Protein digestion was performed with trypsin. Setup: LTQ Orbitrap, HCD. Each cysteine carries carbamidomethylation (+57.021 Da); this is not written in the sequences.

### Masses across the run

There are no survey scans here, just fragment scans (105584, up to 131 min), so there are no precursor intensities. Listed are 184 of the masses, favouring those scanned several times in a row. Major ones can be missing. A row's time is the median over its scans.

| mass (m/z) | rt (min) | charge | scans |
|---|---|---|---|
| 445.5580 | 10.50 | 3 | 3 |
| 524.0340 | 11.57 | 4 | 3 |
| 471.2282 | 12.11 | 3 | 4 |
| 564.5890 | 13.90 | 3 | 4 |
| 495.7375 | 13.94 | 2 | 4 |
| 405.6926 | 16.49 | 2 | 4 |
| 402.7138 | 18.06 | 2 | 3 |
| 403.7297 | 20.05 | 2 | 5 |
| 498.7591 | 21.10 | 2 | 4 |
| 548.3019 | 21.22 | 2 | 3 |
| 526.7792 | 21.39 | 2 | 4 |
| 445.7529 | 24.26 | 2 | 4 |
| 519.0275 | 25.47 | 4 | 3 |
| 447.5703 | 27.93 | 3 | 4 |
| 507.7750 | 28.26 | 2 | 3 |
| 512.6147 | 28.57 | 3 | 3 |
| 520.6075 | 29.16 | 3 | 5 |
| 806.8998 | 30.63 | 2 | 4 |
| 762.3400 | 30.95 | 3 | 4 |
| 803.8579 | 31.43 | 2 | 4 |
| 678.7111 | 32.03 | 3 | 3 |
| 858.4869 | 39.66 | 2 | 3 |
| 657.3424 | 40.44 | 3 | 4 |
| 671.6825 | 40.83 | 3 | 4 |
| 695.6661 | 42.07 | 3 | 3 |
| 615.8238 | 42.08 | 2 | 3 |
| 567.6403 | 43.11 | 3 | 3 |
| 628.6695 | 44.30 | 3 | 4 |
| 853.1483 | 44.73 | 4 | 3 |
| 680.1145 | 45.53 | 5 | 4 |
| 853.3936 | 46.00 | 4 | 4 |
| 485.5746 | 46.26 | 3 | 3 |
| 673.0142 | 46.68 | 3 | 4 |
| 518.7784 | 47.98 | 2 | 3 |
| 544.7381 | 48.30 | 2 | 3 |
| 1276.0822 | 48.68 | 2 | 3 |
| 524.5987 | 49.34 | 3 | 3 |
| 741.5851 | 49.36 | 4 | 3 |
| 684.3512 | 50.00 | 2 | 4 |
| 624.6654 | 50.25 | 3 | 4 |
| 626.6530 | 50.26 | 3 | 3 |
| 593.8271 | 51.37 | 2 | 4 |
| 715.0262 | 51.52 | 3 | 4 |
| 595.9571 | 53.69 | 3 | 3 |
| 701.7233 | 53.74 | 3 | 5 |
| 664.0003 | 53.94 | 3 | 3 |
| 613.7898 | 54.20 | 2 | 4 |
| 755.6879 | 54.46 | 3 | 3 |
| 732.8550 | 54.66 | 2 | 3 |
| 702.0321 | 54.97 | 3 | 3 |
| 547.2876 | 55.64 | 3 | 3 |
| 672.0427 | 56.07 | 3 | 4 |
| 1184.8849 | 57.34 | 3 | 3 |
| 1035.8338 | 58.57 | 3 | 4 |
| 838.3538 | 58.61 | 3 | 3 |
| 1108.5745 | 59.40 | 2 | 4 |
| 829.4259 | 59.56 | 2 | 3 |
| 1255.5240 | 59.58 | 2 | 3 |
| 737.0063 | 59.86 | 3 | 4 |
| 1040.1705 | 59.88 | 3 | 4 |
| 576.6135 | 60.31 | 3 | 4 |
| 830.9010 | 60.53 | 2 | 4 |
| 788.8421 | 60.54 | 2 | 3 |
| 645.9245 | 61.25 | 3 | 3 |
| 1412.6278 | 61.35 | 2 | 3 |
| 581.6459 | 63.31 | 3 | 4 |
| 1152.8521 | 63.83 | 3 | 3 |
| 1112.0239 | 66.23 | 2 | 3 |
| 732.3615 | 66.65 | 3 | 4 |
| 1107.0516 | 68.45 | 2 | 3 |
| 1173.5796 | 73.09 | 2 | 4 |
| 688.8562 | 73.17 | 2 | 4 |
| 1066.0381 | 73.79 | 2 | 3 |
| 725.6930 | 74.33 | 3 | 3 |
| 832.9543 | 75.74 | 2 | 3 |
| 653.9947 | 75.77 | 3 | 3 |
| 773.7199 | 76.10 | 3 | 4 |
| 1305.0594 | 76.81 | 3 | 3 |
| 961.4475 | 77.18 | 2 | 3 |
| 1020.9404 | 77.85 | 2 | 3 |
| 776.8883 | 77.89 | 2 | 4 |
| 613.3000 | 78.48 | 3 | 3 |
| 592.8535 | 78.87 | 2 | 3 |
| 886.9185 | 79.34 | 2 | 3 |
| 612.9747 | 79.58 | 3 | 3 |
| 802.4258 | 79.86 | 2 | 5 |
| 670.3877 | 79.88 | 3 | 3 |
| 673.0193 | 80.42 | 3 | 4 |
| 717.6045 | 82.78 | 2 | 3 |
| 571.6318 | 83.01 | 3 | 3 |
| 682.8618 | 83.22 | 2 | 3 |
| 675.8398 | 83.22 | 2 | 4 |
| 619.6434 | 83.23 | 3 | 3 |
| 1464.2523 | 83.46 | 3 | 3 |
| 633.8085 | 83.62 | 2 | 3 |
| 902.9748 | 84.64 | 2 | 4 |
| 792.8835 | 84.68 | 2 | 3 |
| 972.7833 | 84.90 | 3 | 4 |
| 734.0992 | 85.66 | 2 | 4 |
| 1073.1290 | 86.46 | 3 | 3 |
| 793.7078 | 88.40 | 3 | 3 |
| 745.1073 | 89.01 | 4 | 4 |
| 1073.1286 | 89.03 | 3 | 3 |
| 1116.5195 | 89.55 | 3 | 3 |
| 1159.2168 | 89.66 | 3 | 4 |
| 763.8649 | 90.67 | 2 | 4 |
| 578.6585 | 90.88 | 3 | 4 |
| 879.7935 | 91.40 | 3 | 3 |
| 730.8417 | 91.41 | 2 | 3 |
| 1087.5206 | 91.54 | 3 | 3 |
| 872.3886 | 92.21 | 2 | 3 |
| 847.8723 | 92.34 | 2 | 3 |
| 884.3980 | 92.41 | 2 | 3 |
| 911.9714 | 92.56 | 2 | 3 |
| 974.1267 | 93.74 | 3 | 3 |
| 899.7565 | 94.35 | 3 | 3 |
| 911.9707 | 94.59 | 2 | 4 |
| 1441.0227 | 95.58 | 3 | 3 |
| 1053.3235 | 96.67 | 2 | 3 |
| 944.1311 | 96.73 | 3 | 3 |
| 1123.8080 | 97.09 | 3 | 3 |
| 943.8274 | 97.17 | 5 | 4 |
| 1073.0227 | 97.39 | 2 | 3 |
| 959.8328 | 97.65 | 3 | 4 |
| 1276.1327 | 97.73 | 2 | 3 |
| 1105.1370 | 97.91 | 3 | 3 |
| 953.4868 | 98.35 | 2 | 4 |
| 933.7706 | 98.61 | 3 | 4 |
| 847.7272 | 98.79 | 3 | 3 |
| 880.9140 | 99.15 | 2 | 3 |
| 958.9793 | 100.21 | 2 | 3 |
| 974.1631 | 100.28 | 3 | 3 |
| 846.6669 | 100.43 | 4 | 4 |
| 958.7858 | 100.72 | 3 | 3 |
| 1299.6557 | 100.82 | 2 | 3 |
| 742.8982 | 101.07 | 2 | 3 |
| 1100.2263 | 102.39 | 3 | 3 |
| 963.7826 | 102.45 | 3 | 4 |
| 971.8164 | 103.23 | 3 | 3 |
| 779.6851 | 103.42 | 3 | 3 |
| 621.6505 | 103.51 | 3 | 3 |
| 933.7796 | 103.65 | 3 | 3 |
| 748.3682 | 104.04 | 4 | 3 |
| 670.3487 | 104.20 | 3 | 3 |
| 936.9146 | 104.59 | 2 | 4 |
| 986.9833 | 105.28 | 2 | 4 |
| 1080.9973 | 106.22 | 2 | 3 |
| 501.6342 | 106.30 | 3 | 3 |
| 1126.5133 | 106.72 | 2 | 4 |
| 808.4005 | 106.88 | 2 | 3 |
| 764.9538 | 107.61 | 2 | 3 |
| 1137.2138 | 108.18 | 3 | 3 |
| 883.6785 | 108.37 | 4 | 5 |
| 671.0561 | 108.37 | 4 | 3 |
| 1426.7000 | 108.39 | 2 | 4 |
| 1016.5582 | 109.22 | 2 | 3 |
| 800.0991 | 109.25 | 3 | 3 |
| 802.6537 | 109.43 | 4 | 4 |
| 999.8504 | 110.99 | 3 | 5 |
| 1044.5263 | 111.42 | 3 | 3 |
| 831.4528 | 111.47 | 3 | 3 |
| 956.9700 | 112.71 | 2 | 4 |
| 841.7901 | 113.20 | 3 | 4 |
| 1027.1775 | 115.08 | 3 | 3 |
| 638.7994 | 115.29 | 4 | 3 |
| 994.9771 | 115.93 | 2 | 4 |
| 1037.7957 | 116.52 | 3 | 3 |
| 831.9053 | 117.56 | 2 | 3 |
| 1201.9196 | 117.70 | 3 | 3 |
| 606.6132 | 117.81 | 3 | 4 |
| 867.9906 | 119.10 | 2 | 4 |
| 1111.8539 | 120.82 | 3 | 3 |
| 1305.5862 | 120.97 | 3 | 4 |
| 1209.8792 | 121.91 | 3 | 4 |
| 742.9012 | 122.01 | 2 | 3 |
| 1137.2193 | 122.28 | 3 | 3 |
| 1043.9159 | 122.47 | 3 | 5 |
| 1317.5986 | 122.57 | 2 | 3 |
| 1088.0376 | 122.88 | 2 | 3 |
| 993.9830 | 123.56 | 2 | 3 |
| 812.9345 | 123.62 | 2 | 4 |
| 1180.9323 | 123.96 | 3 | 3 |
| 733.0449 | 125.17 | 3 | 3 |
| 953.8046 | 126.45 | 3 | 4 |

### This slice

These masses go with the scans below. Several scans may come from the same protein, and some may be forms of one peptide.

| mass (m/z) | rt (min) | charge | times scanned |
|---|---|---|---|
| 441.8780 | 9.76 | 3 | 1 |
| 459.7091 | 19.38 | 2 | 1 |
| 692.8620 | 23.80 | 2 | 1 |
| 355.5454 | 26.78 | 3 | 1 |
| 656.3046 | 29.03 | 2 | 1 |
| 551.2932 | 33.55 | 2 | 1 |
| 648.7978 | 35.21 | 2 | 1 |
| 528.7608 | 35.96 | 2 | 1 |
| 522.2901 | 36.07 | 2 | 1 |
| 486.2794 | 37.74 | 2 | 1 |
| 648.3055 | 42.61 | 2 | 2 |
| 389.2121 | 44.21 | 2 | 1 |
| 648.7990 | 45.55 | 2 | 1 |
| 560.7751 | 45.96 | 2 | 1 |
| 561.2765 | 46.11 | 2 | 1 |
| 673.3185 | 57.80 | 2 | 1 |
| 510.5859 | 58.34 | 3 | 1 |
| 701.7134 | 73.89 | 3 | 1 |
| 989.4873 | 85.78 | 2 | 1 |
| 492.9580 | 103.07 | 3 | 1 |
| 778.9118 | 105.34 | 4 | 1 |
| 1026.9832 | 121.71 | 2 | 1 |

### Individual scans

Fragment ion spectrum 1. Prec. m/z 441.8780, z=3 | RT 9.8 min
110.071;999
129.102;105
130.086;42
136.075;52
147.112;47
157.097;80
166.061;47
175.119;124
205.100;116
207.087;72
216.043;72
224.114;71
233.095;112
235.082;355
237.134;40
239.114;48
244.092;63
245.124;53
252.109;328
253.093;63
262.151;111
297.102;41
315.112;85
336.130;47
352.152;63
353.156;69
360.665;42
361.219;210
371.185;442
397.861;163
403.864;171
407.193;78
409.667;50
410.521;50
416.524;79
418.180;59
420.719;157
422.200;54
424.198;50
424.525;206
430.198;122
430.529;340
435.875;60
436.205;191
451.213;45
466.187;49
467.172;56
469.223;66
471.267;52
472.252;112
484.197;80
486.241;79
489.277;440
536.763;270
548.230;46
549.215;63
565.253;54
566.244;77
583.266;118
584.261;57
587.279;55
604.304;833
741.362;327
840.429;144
Likeliest peptide: NHTMVHDQVSR, 0.99
Labelled peaks: {"110.071": "Imm-H", "175.119": "y1", "205.100": "int. TM-CO", "224.114": "a2", "233.095": "int. TM", "235.082": "b2-NH3", "237.134": "int. VH", "239.114": "int. HT", "244.092": "int. DQ", "245.124": "y2-NH3", "252.109": "b2", "253.093": "int. HD", "262.151": "y2", "336.130": "b3-NH3", "352.152": "b6-NH3^2+", "353.156": "b3", "360.665": "b6^2+", "361.219": "y3", "371.185": "y6^2+", "403.864": "y10^3+", "409.667": "b7-NH3^2+", "418.180": "b7^2+", "420.719": "y7^2+", "435.875": "precursor-H2O^3+", "436.205": "precursor-NH3^3+", "466.187": "b4-H2O", "467.172": "b4-NH3", "469.223": "int. HTMV", "471.267": "y4-H2O", "472.252": "y4-NH3", "484.197": "b4", "486.241": "y8^2+", "489.277": "y4", "536.763": "y9^2+", "565.253": "b5-H2O", "566.244": "b5-NH3", "583.266": "b5", "587.279": "y5-NH3", "604.304": "y5", "741.362": "y6", "840.429": "y7"}

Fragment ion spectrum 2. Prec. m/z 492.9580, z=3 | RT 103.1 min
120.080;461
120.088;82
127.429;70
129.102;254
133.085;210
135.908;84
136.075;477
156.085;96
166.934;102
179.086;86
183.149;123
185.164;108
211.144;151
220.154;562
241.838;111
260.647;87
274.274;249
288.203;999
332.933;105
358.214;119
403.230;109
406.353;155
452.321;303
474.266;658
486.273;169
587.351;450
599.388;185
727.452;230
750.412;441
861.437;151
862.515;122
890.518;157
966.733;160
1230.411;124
Likeliest peptide: KIPLFQYIADLR, 0.99
Labelled peaks: {"120.080": "Imm-F", "136.075": "Imm-Y", "183.149": "int. IP-CO", "211.144": "int. IP", "288.203": "y2", "358.214": "int. PLF", "403.230": "y3", "452.321": "b4", "474.266": "y4", "486.273": "int. PLFQ", "587.351": "y5", "599.388": "b5", "727.452": "b6", "750.412": "y6", "861.437": "y7-NH3", "862.515": "a7", "890.518": "b7"}

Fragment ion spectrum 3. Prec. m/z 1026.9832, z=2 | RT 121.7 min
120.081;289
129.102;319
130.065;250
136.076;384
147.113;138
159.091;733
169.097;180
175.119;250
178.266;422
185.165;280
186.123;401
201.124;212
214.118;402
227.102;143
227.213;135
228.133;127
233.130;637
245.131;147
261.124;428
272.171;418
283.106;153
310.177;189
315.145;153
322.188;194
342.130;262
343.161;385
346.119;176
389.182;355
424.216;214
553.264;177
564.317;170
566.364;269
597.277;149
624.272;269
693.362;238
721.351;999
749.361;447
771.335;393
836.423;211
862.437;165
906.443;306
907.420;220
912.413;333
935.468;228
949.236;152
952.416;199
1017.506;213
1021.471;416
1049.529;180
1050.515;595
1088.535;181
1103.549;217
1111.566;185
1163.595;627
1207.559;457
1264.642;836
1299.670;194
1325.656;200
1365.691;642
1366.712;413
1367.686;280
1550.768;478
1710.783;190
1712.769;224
Likeliest peptide: NVECGQTTLDELEELFR, 0.99
Labelled peaks: {"120.081": "Imm-F", "175.119": "y1", "186.123": "a2", "214.118": "b2", "322.188": "y2", "343.161": "b3", "346.119": "int. CGQ", "564.317": "y4", "693.362": "y5", "935.468": "y7", "1050.515": "y8", "1163.595": "y9", "1264.642": "y10", "1365.691": "y11", "1550.768": "y13", "1710.783": "y14"}

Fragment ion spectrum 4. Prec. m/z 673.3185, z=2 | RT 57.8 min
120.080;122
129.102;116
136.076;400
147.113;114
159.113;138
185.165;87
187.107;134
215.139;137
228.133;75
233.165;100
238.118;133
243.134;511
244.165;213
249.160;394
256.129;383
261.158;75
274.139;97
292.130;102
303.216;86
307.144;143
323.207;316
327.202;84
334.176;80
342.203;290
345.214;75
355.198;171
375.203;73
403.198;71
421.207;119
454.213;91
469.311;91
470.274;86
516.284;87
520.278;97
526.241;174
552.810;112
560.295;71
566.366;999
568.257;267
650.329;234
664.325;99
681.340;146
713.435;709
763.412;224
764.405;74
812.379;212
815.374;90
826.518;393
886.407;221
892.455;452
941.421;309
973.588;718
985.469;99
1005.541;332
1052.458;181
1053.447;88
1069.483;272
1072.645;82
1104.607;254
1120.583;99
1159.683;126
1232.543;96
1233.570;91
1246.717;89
Likeliest peptide: IYQEMINFCK, 0.99
Labelled peaks: {"120.080": "Imm-F", "129.102": "y1-H2O", "136.076": "Imm-Y", "147.113": "y1", "249.160": "a2", "307.144": "y2", "375.203": "int. INF", "454.213": "y3", "526.241": "y8-H2O^2+", "568.257": "y4", "681.340": "y5", "812.379": "y6", "941.421": "y7", "1052.458": "y8-NH3", "1069.483": "y8", "1232.543": "y9"}

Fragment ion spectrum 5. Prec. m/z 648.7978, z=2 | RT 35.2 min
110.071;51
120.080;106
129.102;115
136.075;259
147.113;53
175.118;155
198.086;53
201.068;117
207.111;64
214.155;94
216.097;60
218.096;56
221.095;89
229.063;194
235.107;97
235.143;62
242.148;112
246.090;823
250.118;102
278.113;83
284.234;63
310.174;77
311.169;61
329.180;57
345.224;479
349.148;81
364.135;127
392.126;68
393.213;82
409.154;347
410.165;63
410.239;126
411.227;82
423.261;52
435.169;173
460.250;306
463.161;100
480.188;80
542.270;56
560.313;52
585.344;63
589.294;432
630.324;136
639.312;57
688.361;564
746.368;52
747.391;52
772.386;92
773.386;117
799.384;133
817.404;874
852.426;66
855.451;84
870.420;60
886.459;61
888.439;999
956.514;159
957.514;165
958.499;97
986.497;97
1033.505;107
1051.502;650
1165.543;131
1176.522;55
Likeliest peptide: MNYAEVEN[Deamidated]GIR, 0.99
Labelled peaks: {"136.075": "Imm-Y", "175.118": "y1", "207.111": "int. YA-CO", "218.096": "a2", "229.063": "b2-NH3", "235.107": "int. YA", "246.090": "b2", "250.118": "int. NY-CO", "278.113": "int. NY", "345.224": "y3", "349.148": "int. NYA", "392.126": "b3-NH3", "409.154": "b3", "460.250": "y4", "463.161": "b4-NH3", "480.188": "b4", "589.294": "y5", "688.361": "y6", "799.384": "y7-H2O", "817.404": "y7", "888.439": "y8", "1051.502": "y9", "1165.543": "y10"}

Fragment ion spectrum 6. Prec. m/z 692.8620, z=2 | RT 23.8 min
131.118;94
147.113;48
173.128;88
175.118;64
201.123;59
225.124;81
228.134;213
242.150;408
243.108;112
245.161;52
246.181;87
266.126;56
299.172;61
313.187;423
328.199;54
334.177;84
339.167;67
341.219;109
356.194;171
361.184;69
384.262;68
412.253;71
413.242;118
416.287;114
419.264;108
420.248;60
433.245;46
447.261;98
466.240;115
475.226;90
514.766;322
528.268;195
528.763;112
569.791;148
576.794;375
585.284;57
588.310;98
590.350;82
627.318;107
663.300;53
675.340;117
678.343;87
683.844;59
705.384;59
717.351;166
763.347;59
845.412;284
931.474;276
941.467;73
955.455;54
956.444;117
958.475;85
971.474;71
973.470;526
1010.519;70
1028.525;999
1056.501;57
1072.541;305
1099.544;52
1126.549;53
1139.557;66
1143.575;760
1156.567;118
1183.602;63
Likeliest peptide: IQAVQQELNGER, 0.99
Labelled peaks: {"175.118": "y1", "225.124": "b2-NH3", "242.150": "b2", "299.172": "int. QAV", "313.187": "b3", "361.184": "y3", "384.262": "a4", "412.253": "b4", "475.226": "y4", "588.310": "y5", "627.318": "y11-H2O^2+", "717.351": "y6", "845.412": "y7", "955.455": "y8-H2O", "956.444": "y8-NH3", "973.470": "y8", "1072.541": "y9", "1126.549": "y10-NH3", "1143.575": "y10"}
Likely also present: LNQPPEDGISSVK, 2+, precursor 692.36. Ions: y1 147.113, b2 228.134, y2 246.181, b3 356.194, y4 420.248, y6 590.350, y9 931.474, y10 1028.525

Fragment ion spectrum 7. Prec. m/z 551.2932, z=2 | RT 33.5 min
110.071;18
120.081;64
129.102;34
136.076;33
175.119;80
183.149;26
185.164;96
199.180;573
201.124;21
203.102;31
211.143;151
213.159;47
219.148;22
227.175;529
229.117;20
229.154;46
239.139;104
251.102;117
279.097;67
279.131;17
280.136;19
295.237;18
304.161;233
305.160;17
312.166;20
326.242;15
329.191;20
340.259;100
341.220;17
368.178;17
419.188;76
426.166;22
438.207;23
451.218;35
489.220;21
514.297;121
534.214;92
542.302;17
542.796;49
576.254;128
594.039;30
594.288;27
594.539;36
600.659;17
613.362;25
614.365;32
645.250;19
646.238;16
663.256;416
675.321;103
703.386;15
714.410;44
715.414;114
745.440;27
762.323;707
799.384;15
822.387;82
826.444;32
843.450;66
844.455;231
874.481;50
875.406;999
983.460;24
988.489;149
Likeliest peptide: ILIVEDDER, 0.99
Labelled peaks: {"175.119": "y1", "185.164": "int. IV-CO", "199.180": "a2", "201.124": "int. VE-CO", "213.159": "int. IV", "227.175": "b2", "229.117": "int. VE", "304.161": "y2", "326.242": "int. LIV", "340.259": "b3", "419.188": "y3", "438.207": "y7^2+", "534.214": "y4", "645.250": "y5-H2O", "663.256": "y5", "762.323": "y6", "875.406": "y7", "988.489": "y8"}

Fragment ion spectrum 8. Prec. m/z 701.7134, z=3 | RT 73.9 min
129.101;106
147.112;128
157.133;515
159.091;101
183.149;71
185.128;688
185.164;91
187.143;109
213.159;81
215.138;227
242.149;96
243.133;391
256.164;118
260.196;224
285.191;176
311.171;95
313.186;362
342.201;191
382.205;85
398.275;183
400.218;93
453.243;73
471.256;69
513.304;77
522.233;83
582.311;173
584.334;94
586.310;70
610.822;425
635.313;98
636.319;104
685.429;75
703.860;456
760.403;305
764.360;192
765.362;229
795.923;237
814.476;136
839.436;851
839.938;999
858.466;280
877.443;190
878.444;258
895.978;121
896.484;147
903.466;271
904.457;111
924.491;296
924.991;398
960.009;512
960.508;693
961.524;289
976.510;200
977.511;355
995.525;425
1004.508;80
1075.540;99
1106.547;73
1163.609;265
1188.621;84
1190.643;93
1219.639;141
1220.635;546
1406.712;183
Likeliest peptide: IAAGISALWGPAHGGANEAVLK, 0.99
Labelled peaks: {"129.101": "y1-H2O", "147.112": "y1", "157.133": "a2", "159.091": "Imm-W", "185.128": "b2", "185.164": "int. VL-CO", "213.159": "int. VL", "242.149": "int. AGI", "256.164": "b3", "260.196": "y2", "285.191": "a4", "313.186": "b4", "513.304": "b6", "582.311": "y12^2+", "584.334": "b7", "610.822": "y13^2+", "703.860": "y14^2+", "760.403": "y15^2+", "795.923": "y16^2+", "839.436": "y17^2+", "839.938": "y17^2+ isotope", "858.466": "y9", "895.978": "y18^2+", "896.484": "y18^2+ isotope", "924.491": "y19^2+", "924.991": "y19^2+ isotope", "960.009": "y20^2+", "960.508": "y20^2+ isotope", "977.511": "y10-H2O", "995.525": "y10", "1163.609": "y12", "1220.635": "y13", "1406.712": "y14"}

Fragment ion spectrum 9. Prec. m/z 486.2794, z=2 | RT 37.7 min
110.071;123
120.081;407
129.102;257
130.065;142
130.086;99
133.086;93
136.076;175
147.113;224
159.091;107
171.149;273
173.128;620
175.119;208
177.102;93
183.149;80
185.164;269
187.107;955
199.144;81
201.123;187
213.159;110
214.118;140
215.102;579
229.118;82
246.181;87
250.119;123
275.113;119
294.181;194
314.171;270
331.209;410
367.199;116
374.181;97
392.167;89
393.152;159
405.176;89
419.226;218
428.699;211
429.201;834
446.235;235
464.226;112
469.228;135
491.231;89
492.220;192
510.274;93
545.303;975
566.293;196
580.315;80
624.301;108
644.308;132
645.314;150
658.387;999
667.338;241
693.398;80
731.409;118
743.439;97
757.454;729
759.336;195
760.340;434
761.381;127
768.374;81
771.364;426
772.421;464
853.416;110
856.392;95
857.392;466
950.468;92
Likeliest peptide: DVVIVDGVR, 0.99
Labelled peaks: {"175.119": "y1", "187.107": "a2", "215.102": "b2", "314.171": "b3", "331.209": "y3", "446.235": "y4", "545.303": "y5", "658.387": "y6", "757.454": "y7"}

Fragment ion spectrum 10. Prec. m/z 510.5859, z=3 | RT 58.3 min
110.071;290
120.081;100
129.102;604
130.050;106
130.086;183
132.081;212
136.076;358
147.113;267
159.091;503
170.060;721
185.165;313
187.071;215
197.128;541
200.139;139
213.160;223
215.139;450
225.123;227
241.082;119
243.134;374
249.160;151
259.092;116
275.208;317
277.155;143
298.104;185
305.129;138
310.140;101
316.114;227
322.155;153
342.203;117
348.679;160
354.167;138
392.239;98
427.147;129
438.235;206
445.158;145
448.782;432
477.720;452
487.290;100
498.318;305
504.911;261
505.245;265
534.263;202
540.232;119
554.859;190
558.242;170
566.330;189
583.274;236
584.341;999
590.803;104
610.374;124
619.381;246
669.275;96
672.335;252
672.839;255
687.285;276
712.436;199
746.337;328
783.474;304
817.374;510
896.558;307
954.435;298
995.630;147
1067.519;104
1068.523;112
Likeliest peptide: WYIIHAYSGYEK, 0.99
Labelled peaks: {"110.071": "Imm-H", "129.102": "y1-H2O", "130.086": "y1-NH3", "136.076": "Imm-Y", "147.113": "y1", "159.091": "Imm-W", "322.155": "a2", "477.720": "y8^2+", "504.911": "precursor-NH3^3+", "505.245": "precursor-NH3^3+ isotope", "534.263": "y9^2+", "583.274": "y5", "590.803": "y10^2+", "672.335": "y11^2+", "672.839": "y11^2+ isotope", "746.337": "y6", "817.374": "y7", "954.435": "y8", "1067.519": "y9", "1068.523": "y9 isotope"}
Likely also present: EIEGEEIEIVLAKPPDKK, 4+, precursor 510.03. Ions: b2 243.134, y2 275.208, y4 487.290, b5 558.242, y5 584.341, b6 687.285, y6 712.436, y7 783.474, y8 896.558, y9 995.630

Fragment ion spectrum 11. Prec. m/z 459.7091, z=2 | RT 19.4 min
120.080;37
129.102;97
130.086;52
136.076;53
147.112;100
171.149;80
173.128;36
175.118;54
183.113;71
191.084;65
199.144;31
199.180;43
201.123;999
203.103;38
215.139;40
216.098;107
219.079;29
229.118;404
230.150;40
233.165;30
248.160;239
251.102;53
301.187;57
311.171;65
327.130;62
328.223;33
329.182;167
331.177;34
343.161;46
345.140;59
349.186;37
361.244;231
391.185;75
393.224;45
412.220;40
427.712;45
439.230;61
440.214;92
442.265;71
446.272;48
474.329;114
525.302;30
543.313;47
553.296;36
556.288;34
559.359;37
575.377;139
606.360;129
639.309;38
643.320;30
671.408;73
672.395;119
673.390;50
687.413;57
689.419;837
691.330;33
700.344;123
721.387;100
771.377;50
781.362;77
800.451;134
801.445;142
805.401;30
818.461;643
Likeliest peptide: M[Oxidation]AGSYAFR, 0.90
Labelled peaks: {"120.080": "Imm-F", "136.076": "Imm-Y", "175.118": "y1", "191.084": "a2", "219.079": "b2", "393.224": "y3", "427.712": "precursor-CH4SO^2+", "556.288": "y4", "643.320": "y5", "700.344": "y6", "771.377": "y7"}

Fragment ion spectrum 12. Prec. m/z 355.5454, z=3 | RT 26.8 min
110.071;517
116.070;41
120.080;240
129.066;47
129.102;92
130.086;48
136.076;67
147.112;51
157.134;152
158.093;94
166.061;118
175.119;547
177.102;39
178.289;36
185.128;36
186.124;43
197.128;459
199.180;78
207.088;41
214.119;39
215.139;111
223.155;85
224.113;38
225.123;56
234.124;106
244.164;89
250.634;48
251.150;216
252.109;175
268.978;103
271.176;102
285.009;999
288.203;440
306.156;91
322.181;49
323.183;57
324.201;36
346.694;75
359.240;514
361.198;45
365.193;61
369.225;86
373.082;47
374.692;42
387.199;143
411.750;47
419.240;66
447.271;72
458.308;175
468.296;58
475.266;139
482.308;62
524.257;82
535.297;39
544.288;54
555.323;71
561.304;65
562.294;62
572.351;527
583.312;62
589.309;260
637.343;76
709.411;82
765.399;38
Likeliest peptide: ELIHNVALR, 0.99
Labelled peaks: {"110.071": "Imm-H", "157.134": "int. AL-CO", "158.093": "y1-NH3", "175.119": "y1", "185.128": "int. AL", "186.124": "int. NV-CO", "214.119": "int. NV", "215.139": "a2", "223.155": "int. IH-CO", "224.113": "int. HN-CO", "225.123": "b2-H2O", "251.150": "int. IH", "252.109": "int. HN", "271.176": "y2-NH3", "288.203": "y2", "346.694": "y6-NH3^2+", "359.240": "y3", "365.193": "int. IHN", "411.750": "y7^2+", "458.308": "y4", "468.296": "y8^2+", "475.266": "b4-H2O", "555.323": "y5-NH3", "572.351": "y5", "589.309": "b5-H2O", "709.411": "y6"}

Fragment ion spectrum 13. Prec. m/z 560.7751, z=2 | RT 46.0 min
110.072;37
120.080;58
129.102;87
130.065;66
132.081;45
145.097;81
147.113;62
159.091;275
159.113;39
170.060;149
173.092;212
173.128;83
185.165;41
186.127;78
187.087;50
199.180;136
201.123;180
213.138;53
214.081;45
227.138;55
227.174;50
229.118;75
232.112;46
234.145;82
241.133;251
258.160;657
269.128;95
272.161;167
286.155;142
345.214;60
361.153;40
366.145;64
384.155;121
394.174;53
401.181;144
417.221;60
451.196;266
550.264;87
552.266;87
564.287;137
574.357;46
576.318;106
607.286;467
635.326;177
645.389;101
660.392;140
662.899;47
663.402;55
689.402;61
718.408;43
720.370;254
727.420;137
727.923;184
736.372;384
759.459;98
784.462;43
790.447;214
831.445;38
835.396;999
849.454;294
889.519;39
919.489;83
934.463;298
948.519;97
Likeliest peptide: WVDLGVGCSK, 0.99
Labelled peaks: {"129.102": "y1-H2O", "147.113": "y1", "159.091": "Imm-W", "201.123": "int. DL-CO", "229.118": "int. DL", "234.145": "y2", "258.160": "a2", "286.155": "b2", "394.174": "y3", "401.181": "b3", "451.196": "y4", "550.264": "y5", "552.266": "precursor-NH3^2+", "607.286": "y6", "720.370": "y7", "835.396": "y8", "934.463": "y9"}
Likely also present: TAVLTAFANGR, 2+, precursor 560.81. Ions: b2 173.092, b3 272.161, y4 417.221, y5 564.287, y6 635.326, y7 736.372, y8 849.454, y9 948.519

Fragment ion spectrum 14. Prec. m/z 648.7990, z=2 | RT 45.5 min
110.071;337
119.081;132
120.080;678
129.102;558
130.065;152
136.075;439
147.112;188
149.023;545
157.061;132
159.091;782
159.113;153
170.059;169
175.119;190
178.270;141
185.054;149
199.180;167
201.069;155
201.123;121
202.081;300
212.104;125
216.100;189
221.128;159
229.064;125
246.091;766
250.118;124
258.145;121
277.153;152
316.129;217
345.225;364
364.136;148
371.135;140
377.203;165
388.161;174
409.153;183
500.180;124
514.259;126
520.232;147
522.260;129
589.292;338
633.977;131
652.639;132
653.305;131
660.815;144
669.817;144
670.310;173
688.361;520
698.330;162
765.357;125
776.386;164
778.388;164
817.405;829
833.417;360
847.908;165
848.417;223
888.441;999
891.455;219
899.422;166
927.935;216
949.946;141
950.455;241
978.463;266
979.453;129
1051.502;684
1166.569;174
The same precursor as scan 5, but 10 min later. Shared peaks include scan 5's b3, y1, y3, y5, y6, y7, y8 and y9.
Likeliest peptide: MNYAEVEN[Deamidated]GIR, 0.98
Labelled peaks: {"136.075": "Imm-Y", "175.119": "y1", "229.064": "b2-NH3", "246.091": "b2", "345.225": "y3", "409.153": "b3", "589.292": "y5", "688.361": "y6", "817.405": "y7", "888.441": "y8", "1051.502": "y9"}

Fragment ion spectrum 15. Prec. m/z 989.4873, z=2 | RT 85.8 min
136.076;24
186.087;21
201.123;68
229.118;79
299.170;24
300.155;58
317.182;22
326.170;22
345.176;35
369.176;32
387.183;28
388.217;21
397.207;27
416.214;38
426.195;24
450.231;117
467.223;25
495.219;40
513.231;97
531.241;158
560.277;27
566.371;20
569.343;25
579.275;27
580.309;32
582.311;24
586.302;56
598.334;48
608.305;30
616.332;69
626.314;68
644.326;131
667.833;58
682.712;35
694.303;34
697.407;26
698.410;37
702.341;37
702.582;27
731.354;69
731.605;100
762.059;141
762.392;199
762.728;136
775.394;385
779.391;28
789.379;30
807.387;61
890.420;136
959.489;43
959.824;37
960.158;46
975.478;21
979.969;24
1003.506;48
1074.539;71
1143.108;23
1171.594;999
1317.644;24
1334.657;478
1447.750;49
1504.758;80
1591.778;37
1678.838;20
Likeliest peptide: DIASSGIYPAIDPLDSTSR, 0.99
Labelled peaks: {"136.076": "Imm-Y", "201.123": "a2", "229.118": "b2", "300.155": "b3", "326.170": "int. IDP", "345.176": "int. SSGI", "369.176": "b4-H2O", "387.183": "b4", "397.207": "int. PAID", "450.231": "y4", "513.231": "b6-H2O", "531.241": "b6", "586.302": "y11^2+", "616.332": "a7", "626.314": "b7-H2O", "644.326": "b7", "667.833": "y12^2+", "775.394": "y7", "779.391": "a8", "789.379": "b8-H2O", "807.387": "b8", "890.420": "y8", "975.478": "b10", "1003.506": "y9", "1074.539": "y10", "1171.594": "y11", "1334.657": "y12", "1447.750": "y13", "1504.758": "y14", "1678.838": "y16"}

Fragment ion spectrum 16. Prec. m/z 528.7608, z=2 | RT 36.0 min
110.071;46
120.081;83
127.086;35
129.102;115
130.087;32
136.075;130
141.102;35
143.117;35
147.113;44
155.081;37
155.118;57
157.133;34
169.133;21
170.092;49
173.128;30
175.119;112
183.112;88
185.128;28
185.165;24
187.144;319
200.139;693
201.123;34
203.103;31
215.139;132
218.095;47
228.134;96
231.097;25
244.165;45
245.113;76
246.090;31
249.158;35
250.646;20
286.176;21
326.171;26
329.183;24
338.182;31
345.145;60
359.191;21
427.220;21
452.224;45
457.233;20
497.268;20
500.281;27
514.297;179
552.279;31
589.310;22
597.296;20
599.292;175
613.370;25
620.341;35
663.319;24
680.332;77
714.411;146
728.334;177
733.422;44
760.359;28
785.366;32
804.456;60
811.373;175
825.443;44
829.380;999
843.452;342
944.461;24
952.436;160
Likeliest peptide: NITEFNYR, 0.99
Labelled peaks: {"120.081": "Imm-F", "136.075": "Imm-Y", "175.119": "y1", "187.144": "int. IT-CO", "200.139": "a2", "203.103": "int. TE-CO", "215.139": "int. IT", "228.134": "b2", "231.097": "int. TE", "329.183": "b3", "338.182": "y2", "452.224": "y3", "599.292": "y4", "728.334": "y5", "811.373": "y6-H2O", "829.380": "y6"}

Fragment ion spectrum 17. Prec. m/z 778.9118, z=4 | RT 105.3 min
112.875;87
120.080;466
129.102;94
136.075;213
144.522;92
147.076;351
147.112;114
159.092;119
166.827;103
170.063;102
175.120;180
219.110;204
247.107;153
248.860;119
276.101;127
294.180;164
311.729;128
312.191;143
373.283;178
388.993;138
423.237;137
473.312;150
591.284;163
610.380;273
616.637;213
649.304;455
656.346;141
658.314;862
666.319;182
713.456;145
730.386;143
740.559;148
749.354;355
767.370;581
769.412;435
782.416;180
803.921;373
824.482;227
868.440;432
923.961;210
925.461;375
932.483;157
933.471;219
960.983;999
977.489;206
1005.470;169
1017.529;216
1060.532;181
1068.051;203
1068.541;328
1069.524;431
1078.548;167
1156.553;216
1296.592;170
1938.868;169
Likeliest peptide: THLQDATPLTLGQEFSGYVSQLDHGLKR at M+1, 0.90
Labelled peaks: {"120.080": "Imm-F", "136.075": "Imm-Y", "175.120": "y1", "294.180": "int. TPL-H2O", "312.191": "int. TPL", "610.380": "y5", "649.304": "b6-NH3", "666.319": "b6", "730.386": "y13^2+", "749.354": "b7-H2O", "767.370": "b7", "782.416": "y21^3+", "803.921": "y14^2+", "868.440": "y15^2+", "923.961": "y16-NH3^2+", "932.483": "y16^2+", "960.983": "y17^2+", "1017.529": "y18^2+", "1060.532": "b10-H2O", "1068.051": "y19^2+", "1078.548": "b10"}

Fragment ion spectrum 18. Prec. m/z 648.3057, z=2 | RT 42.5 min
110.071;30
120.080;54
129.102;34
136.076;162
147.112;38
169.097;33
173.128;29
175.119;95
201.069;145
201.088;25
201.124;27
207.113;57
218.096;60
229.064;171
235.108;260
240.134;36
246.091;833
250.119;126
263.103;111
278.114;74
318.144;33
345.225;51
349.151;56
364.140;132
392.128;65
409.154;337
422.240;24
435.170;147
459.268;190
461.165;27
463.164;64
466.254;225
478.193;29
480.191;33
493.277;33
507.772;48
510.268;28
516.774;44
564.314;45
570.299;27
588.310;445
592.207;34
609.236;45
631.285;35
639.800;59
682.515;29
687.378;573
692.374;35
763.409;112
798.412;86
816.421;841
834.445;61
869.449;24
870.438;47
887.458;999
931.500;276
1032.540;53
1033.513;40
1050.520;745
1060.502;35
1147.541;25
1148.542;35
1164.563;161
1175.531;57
Against scan 5, the neutral mass is about 0.98 Da lighter. Shared peaks include scan 5's b2, b3, b4, y1 and y3. Moved by the same mass: scan 5's y4 to 459.268, y5 to 588.310, y6 to 687.378, y7 to 816.421, y8 to 887.458.
Likeliest peptide: MNYAEVENGIR, 0.99
Labelled peaks: {"136.076": "Imm-Y", "175.119": "y1", "201.088": "int. AE", "207.113": "int. YA-CO", "218.096": "a2", "229.064": "b2-NH3", "235.108": "int. YA", "246.091": "b2", "250.119": "int. NY-CO", "278.114": "int. NY", "345.225": "y3", "349.151": "int. NYA", "392.128": "b3-NH3", "409.154": "b3", "459.268": "y4", "463.164": "b4-NH3", "478.193": "int. NYAE", "480.191": "b4", "570.299": "y5-H2O", "588.310": "y5", "592.207": "b5-NH3", "609.236": "b5", "687.378": "y6", "798.412": "y7-H2O", "816.421": "y7", "869.449": "y8-H2O", "870.438": "y8-NH3", "887.458": "y8", "1050.520": "y9", "1147.541": "y10-NH3", "1148.542": "y10-NH3 isotope", "1164.563": "y10"}

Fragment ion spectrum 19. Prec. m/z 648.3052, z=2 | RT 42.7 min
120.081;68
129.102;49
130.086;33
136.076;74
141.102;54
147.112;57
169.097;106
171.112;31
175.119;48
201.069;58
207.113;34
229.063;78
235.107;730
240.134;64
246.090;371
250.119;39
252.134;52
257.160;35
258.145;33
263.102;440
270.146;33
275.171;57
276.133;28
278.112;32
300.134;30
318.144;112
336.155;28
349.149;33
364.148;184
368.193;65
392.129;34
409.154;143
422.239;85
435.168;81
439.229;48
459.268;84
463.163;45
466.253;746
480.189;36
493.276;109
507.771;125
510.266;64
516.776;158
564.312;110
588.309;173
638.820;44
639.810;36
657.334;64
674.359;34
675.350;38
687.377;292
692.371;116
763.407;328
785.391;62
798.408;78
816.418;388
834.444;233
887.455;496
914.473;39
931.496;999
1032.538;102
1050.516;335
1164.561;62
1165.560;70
Same precursor as scan 18 and at about the same time. Shared peaks include that scan's y1, y4, y5, y6, y7, y8, y9 and y10.
Likeliest peptide: MNYAEVENGIR, 0.99
Labelled peaks: {"136.076": "Imm-Y", "175.119": "y1", "229.063": "b2-NH3", "246.090": "b2", "349.149": "int. NYA", "364.148": "int. YAE", "392.129": "b3-NH3", "409.154": "b3", "459.268": "y4", "463.163": "b4-NH3", "480.189": "b4", "588.309": "y5", "687.377": "y6", "798.408": "y7-H2O", "816.418": "y7", "887.455": "y8", "1050.516": "y9", "1164.561": "y10", "1165.560": "y10 isotope"}

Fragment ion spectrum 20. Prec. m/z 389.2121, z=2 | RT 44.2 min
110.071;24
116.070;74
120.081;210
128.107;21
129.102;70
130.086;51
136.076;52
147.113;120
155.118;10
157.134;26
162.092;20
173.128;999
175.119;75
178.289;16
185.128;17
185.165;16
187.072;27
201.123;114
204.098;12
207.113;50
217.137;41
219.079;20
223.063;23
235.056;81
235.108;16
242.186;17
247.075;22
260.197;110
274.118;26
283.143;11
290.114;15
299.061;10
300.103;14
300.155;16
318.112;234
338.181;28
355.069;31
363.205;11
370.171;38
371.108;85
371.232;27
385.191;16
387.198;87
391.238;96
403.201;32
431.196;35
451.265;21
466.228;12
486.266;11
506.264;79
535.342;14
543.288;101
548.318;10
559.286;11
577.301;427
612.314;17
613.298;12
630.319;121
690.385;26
Likeliest peptide: SLADMIK, 0.99
Labelled peaks: {"129.102": "y1-H2O", "130.086": "y1-NH3", "147.113": "y1", "157.134": "int. LA-CO", "173.128": "a2", "185.128": "int. LA", "187.072": "int. AD", "201.123": "b2", "219.079": "int. DM-CO", "242.186": "y2-H2O", "247.075": "int. DM", "260.197": "y2", "300.155": "int. LAD", "318.112": "int. ADM", "391.238": "y3", "431.196": "int. LADM", "506.264": "y4", "559.286": "y5-H2O", "577.301": "y5", "613.298": "b6-H2O", "690.385": "y6"}

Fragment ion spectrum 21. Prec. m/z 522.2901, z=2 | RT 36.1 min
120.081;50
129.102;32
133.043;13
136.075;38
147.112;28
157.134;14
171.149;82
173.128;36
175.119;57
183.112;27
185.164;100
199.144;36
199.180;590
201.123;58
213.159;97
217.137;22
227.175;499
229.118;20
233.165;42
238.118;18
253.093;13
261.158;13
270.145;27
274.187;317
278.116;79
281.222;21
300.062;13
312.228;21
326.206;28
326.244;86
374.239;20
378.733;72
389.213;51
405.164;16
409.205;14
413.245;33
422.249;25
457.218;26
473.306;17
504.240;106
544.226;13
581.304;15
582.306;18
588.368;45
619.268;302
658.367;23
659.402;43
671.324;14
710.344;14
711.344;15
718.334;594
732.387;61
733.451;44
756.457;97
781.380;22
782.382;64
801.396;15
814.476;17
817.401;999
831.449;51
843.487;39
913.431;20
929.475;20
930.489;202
Likeliest peptide: ILVVDDDVR, 0.99
Labelled peaks: {"171.149": "int. VV-CO", "175.119": "y1", "185.164": "int. LV-CO", "199.144": "int. VV", "199.180": "a2", "213.159": "int. LV", "227.175": "b2", "274.187": "y2", "312.228": "int. LVV", "326.244": "b3", "389.213": "y3", "409.205": "y7^2+", "504.240": "y4", "619.268": "y5", "718.334": "y6", "817.401": "y7", "930.489": "y8"}

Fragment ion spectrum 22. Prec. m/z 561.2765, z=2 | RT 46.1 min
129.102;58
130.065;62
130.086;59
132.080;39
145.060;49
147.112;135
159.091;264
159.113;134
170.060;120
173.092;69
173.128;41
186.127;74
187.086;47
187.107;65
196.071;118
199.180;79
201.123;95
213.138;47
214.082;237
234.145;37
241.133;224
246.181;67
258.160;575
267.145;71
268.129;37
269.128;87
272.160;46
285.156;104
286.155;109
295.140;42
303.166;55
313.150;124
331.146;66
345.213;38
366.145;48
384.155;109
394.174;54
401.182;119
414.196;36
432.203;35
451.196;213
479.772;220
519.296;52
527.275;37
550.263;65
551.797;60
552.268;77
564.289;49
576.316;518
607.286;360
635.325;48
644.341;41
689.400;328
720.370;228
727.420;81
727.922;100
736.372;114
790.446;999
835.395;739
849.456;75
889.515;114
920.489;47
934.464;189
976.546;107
Likeliest peptide: WVDLGVGCSK at M+1, 0.99
Labelled peaks: {"129.102": "y1-H2O", "130.086": "y1-NH3", "147.112": "y1", "159.091": "Imm-W", "234.145": "y2", "258.160": "a2", "286.155": "b2", "295.140": "y6-H2O^2+", "394.174": "y3", "401.182": "b3", "451.196": "y4", "550.263": "y5", "552.268": "precursor-NH3^2+", "607.286": "y6", "720.370": "y7", "835.395": "y8", "934.464": "y9"}

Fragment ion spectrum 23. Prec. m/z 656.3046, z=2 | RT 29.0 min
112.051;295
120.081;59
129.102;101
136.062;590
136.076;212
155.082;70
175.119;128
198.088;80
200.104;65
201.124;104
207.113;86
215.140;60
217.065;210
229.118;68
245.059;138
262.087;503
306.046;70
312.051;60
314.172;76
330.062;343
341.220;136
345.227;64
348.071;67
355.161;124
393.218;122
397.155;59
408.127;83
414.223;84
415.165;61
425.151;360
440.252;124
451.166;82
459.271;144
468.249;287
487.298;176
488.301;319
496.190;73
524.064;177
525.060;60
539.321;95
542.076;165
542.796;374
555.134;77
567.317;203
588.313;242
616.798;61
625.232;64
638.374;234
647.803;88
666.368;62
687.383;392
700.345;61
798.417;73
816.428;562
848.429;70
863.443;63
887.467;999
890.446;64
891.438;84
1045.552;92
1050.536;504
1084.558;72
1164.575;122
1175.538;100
Against scan 18, this peptide measures about 16.00 Da heavier. Recurring here: that scan's y3, y4, y5, y6, y7, y8, y9 and y10. Shifted by that mass: scan 18's b2 to 262.087, b3 to 425.151, b4 to 496.190, b5 to 625.232.
Likeliest peptide: M[Oxidation]NYAEVENGIR, 0.99
Labelled peaks: {"136.076": "Imm-Y", "175.119": "y1", "198.088": "b2-CH4SO", "201.124": "int. EV-CO", "229.118": "int. EV", "245.059": "b2-NH3", "262.087": "b2", "345.227": "y3", "397.155": "a3", "408.127": "b3-NH3", "425.151": "b3", "459.271": "y4", "496.190": "b4", "588.313": "y5", "625.232": "b5", "647.803": "precursor-NH3^2+", "687.383": "y6", "798.417": "y7-H2O", "816.428": "y7", "887.467": "y8", "1050.536": "y9", "1164.575": "y10"}

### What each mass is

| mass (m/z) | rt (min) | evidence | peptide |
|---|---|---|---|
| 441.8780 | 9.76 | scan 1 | NHTMVHDQVSR |
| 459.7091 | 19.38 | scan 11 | M[Oxidation]AGSYAFR |
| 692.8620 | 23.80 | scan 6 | IQAVQQELNGER |
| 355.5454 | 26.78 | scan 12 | ELIHNVALR |
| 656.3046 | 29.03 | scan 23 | M[Oxidation]NYAEVENGIR |
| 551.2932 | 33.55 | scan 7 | ILIVEDDER |
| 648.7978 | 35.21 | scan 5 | MNYAEVEN[Deamidated]GIR |
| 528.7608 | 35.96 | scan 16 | NITEFNYR |
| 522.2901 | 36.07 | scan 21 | ILVVDDDVR |
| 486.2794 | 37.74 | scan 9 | DVVIVDGVR |
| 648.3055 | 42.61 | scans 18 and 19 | MNYAEVENGIR |
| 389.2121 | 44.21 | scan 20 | SLADMIK |
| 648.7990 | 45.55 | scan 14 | MNYAEVEN[Deamidated]GIR |
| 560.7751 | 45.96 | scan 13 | WVDLGVGCSK |
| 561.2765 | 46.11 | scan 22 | WVDLGVGCSK at M+1 |
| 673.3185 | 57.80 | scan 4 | IYQEMINFCK |
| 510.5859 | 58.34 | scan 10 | WYIIHAYSGYEK |
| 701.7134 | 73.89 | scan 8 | IAAGISALWGPAHGGANEAVLK |
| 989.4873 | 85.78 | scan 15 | DIASSGIYPAIDPLDSTSR |
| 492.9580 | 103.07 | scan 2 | KIPLFQYIADLR |
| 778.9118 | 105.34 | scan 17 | THLQDATPLTLGQEFSGYVSQLDHGLKR at M+1 |
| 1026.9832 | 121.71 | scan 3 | NVECGQTTLDELEELFR |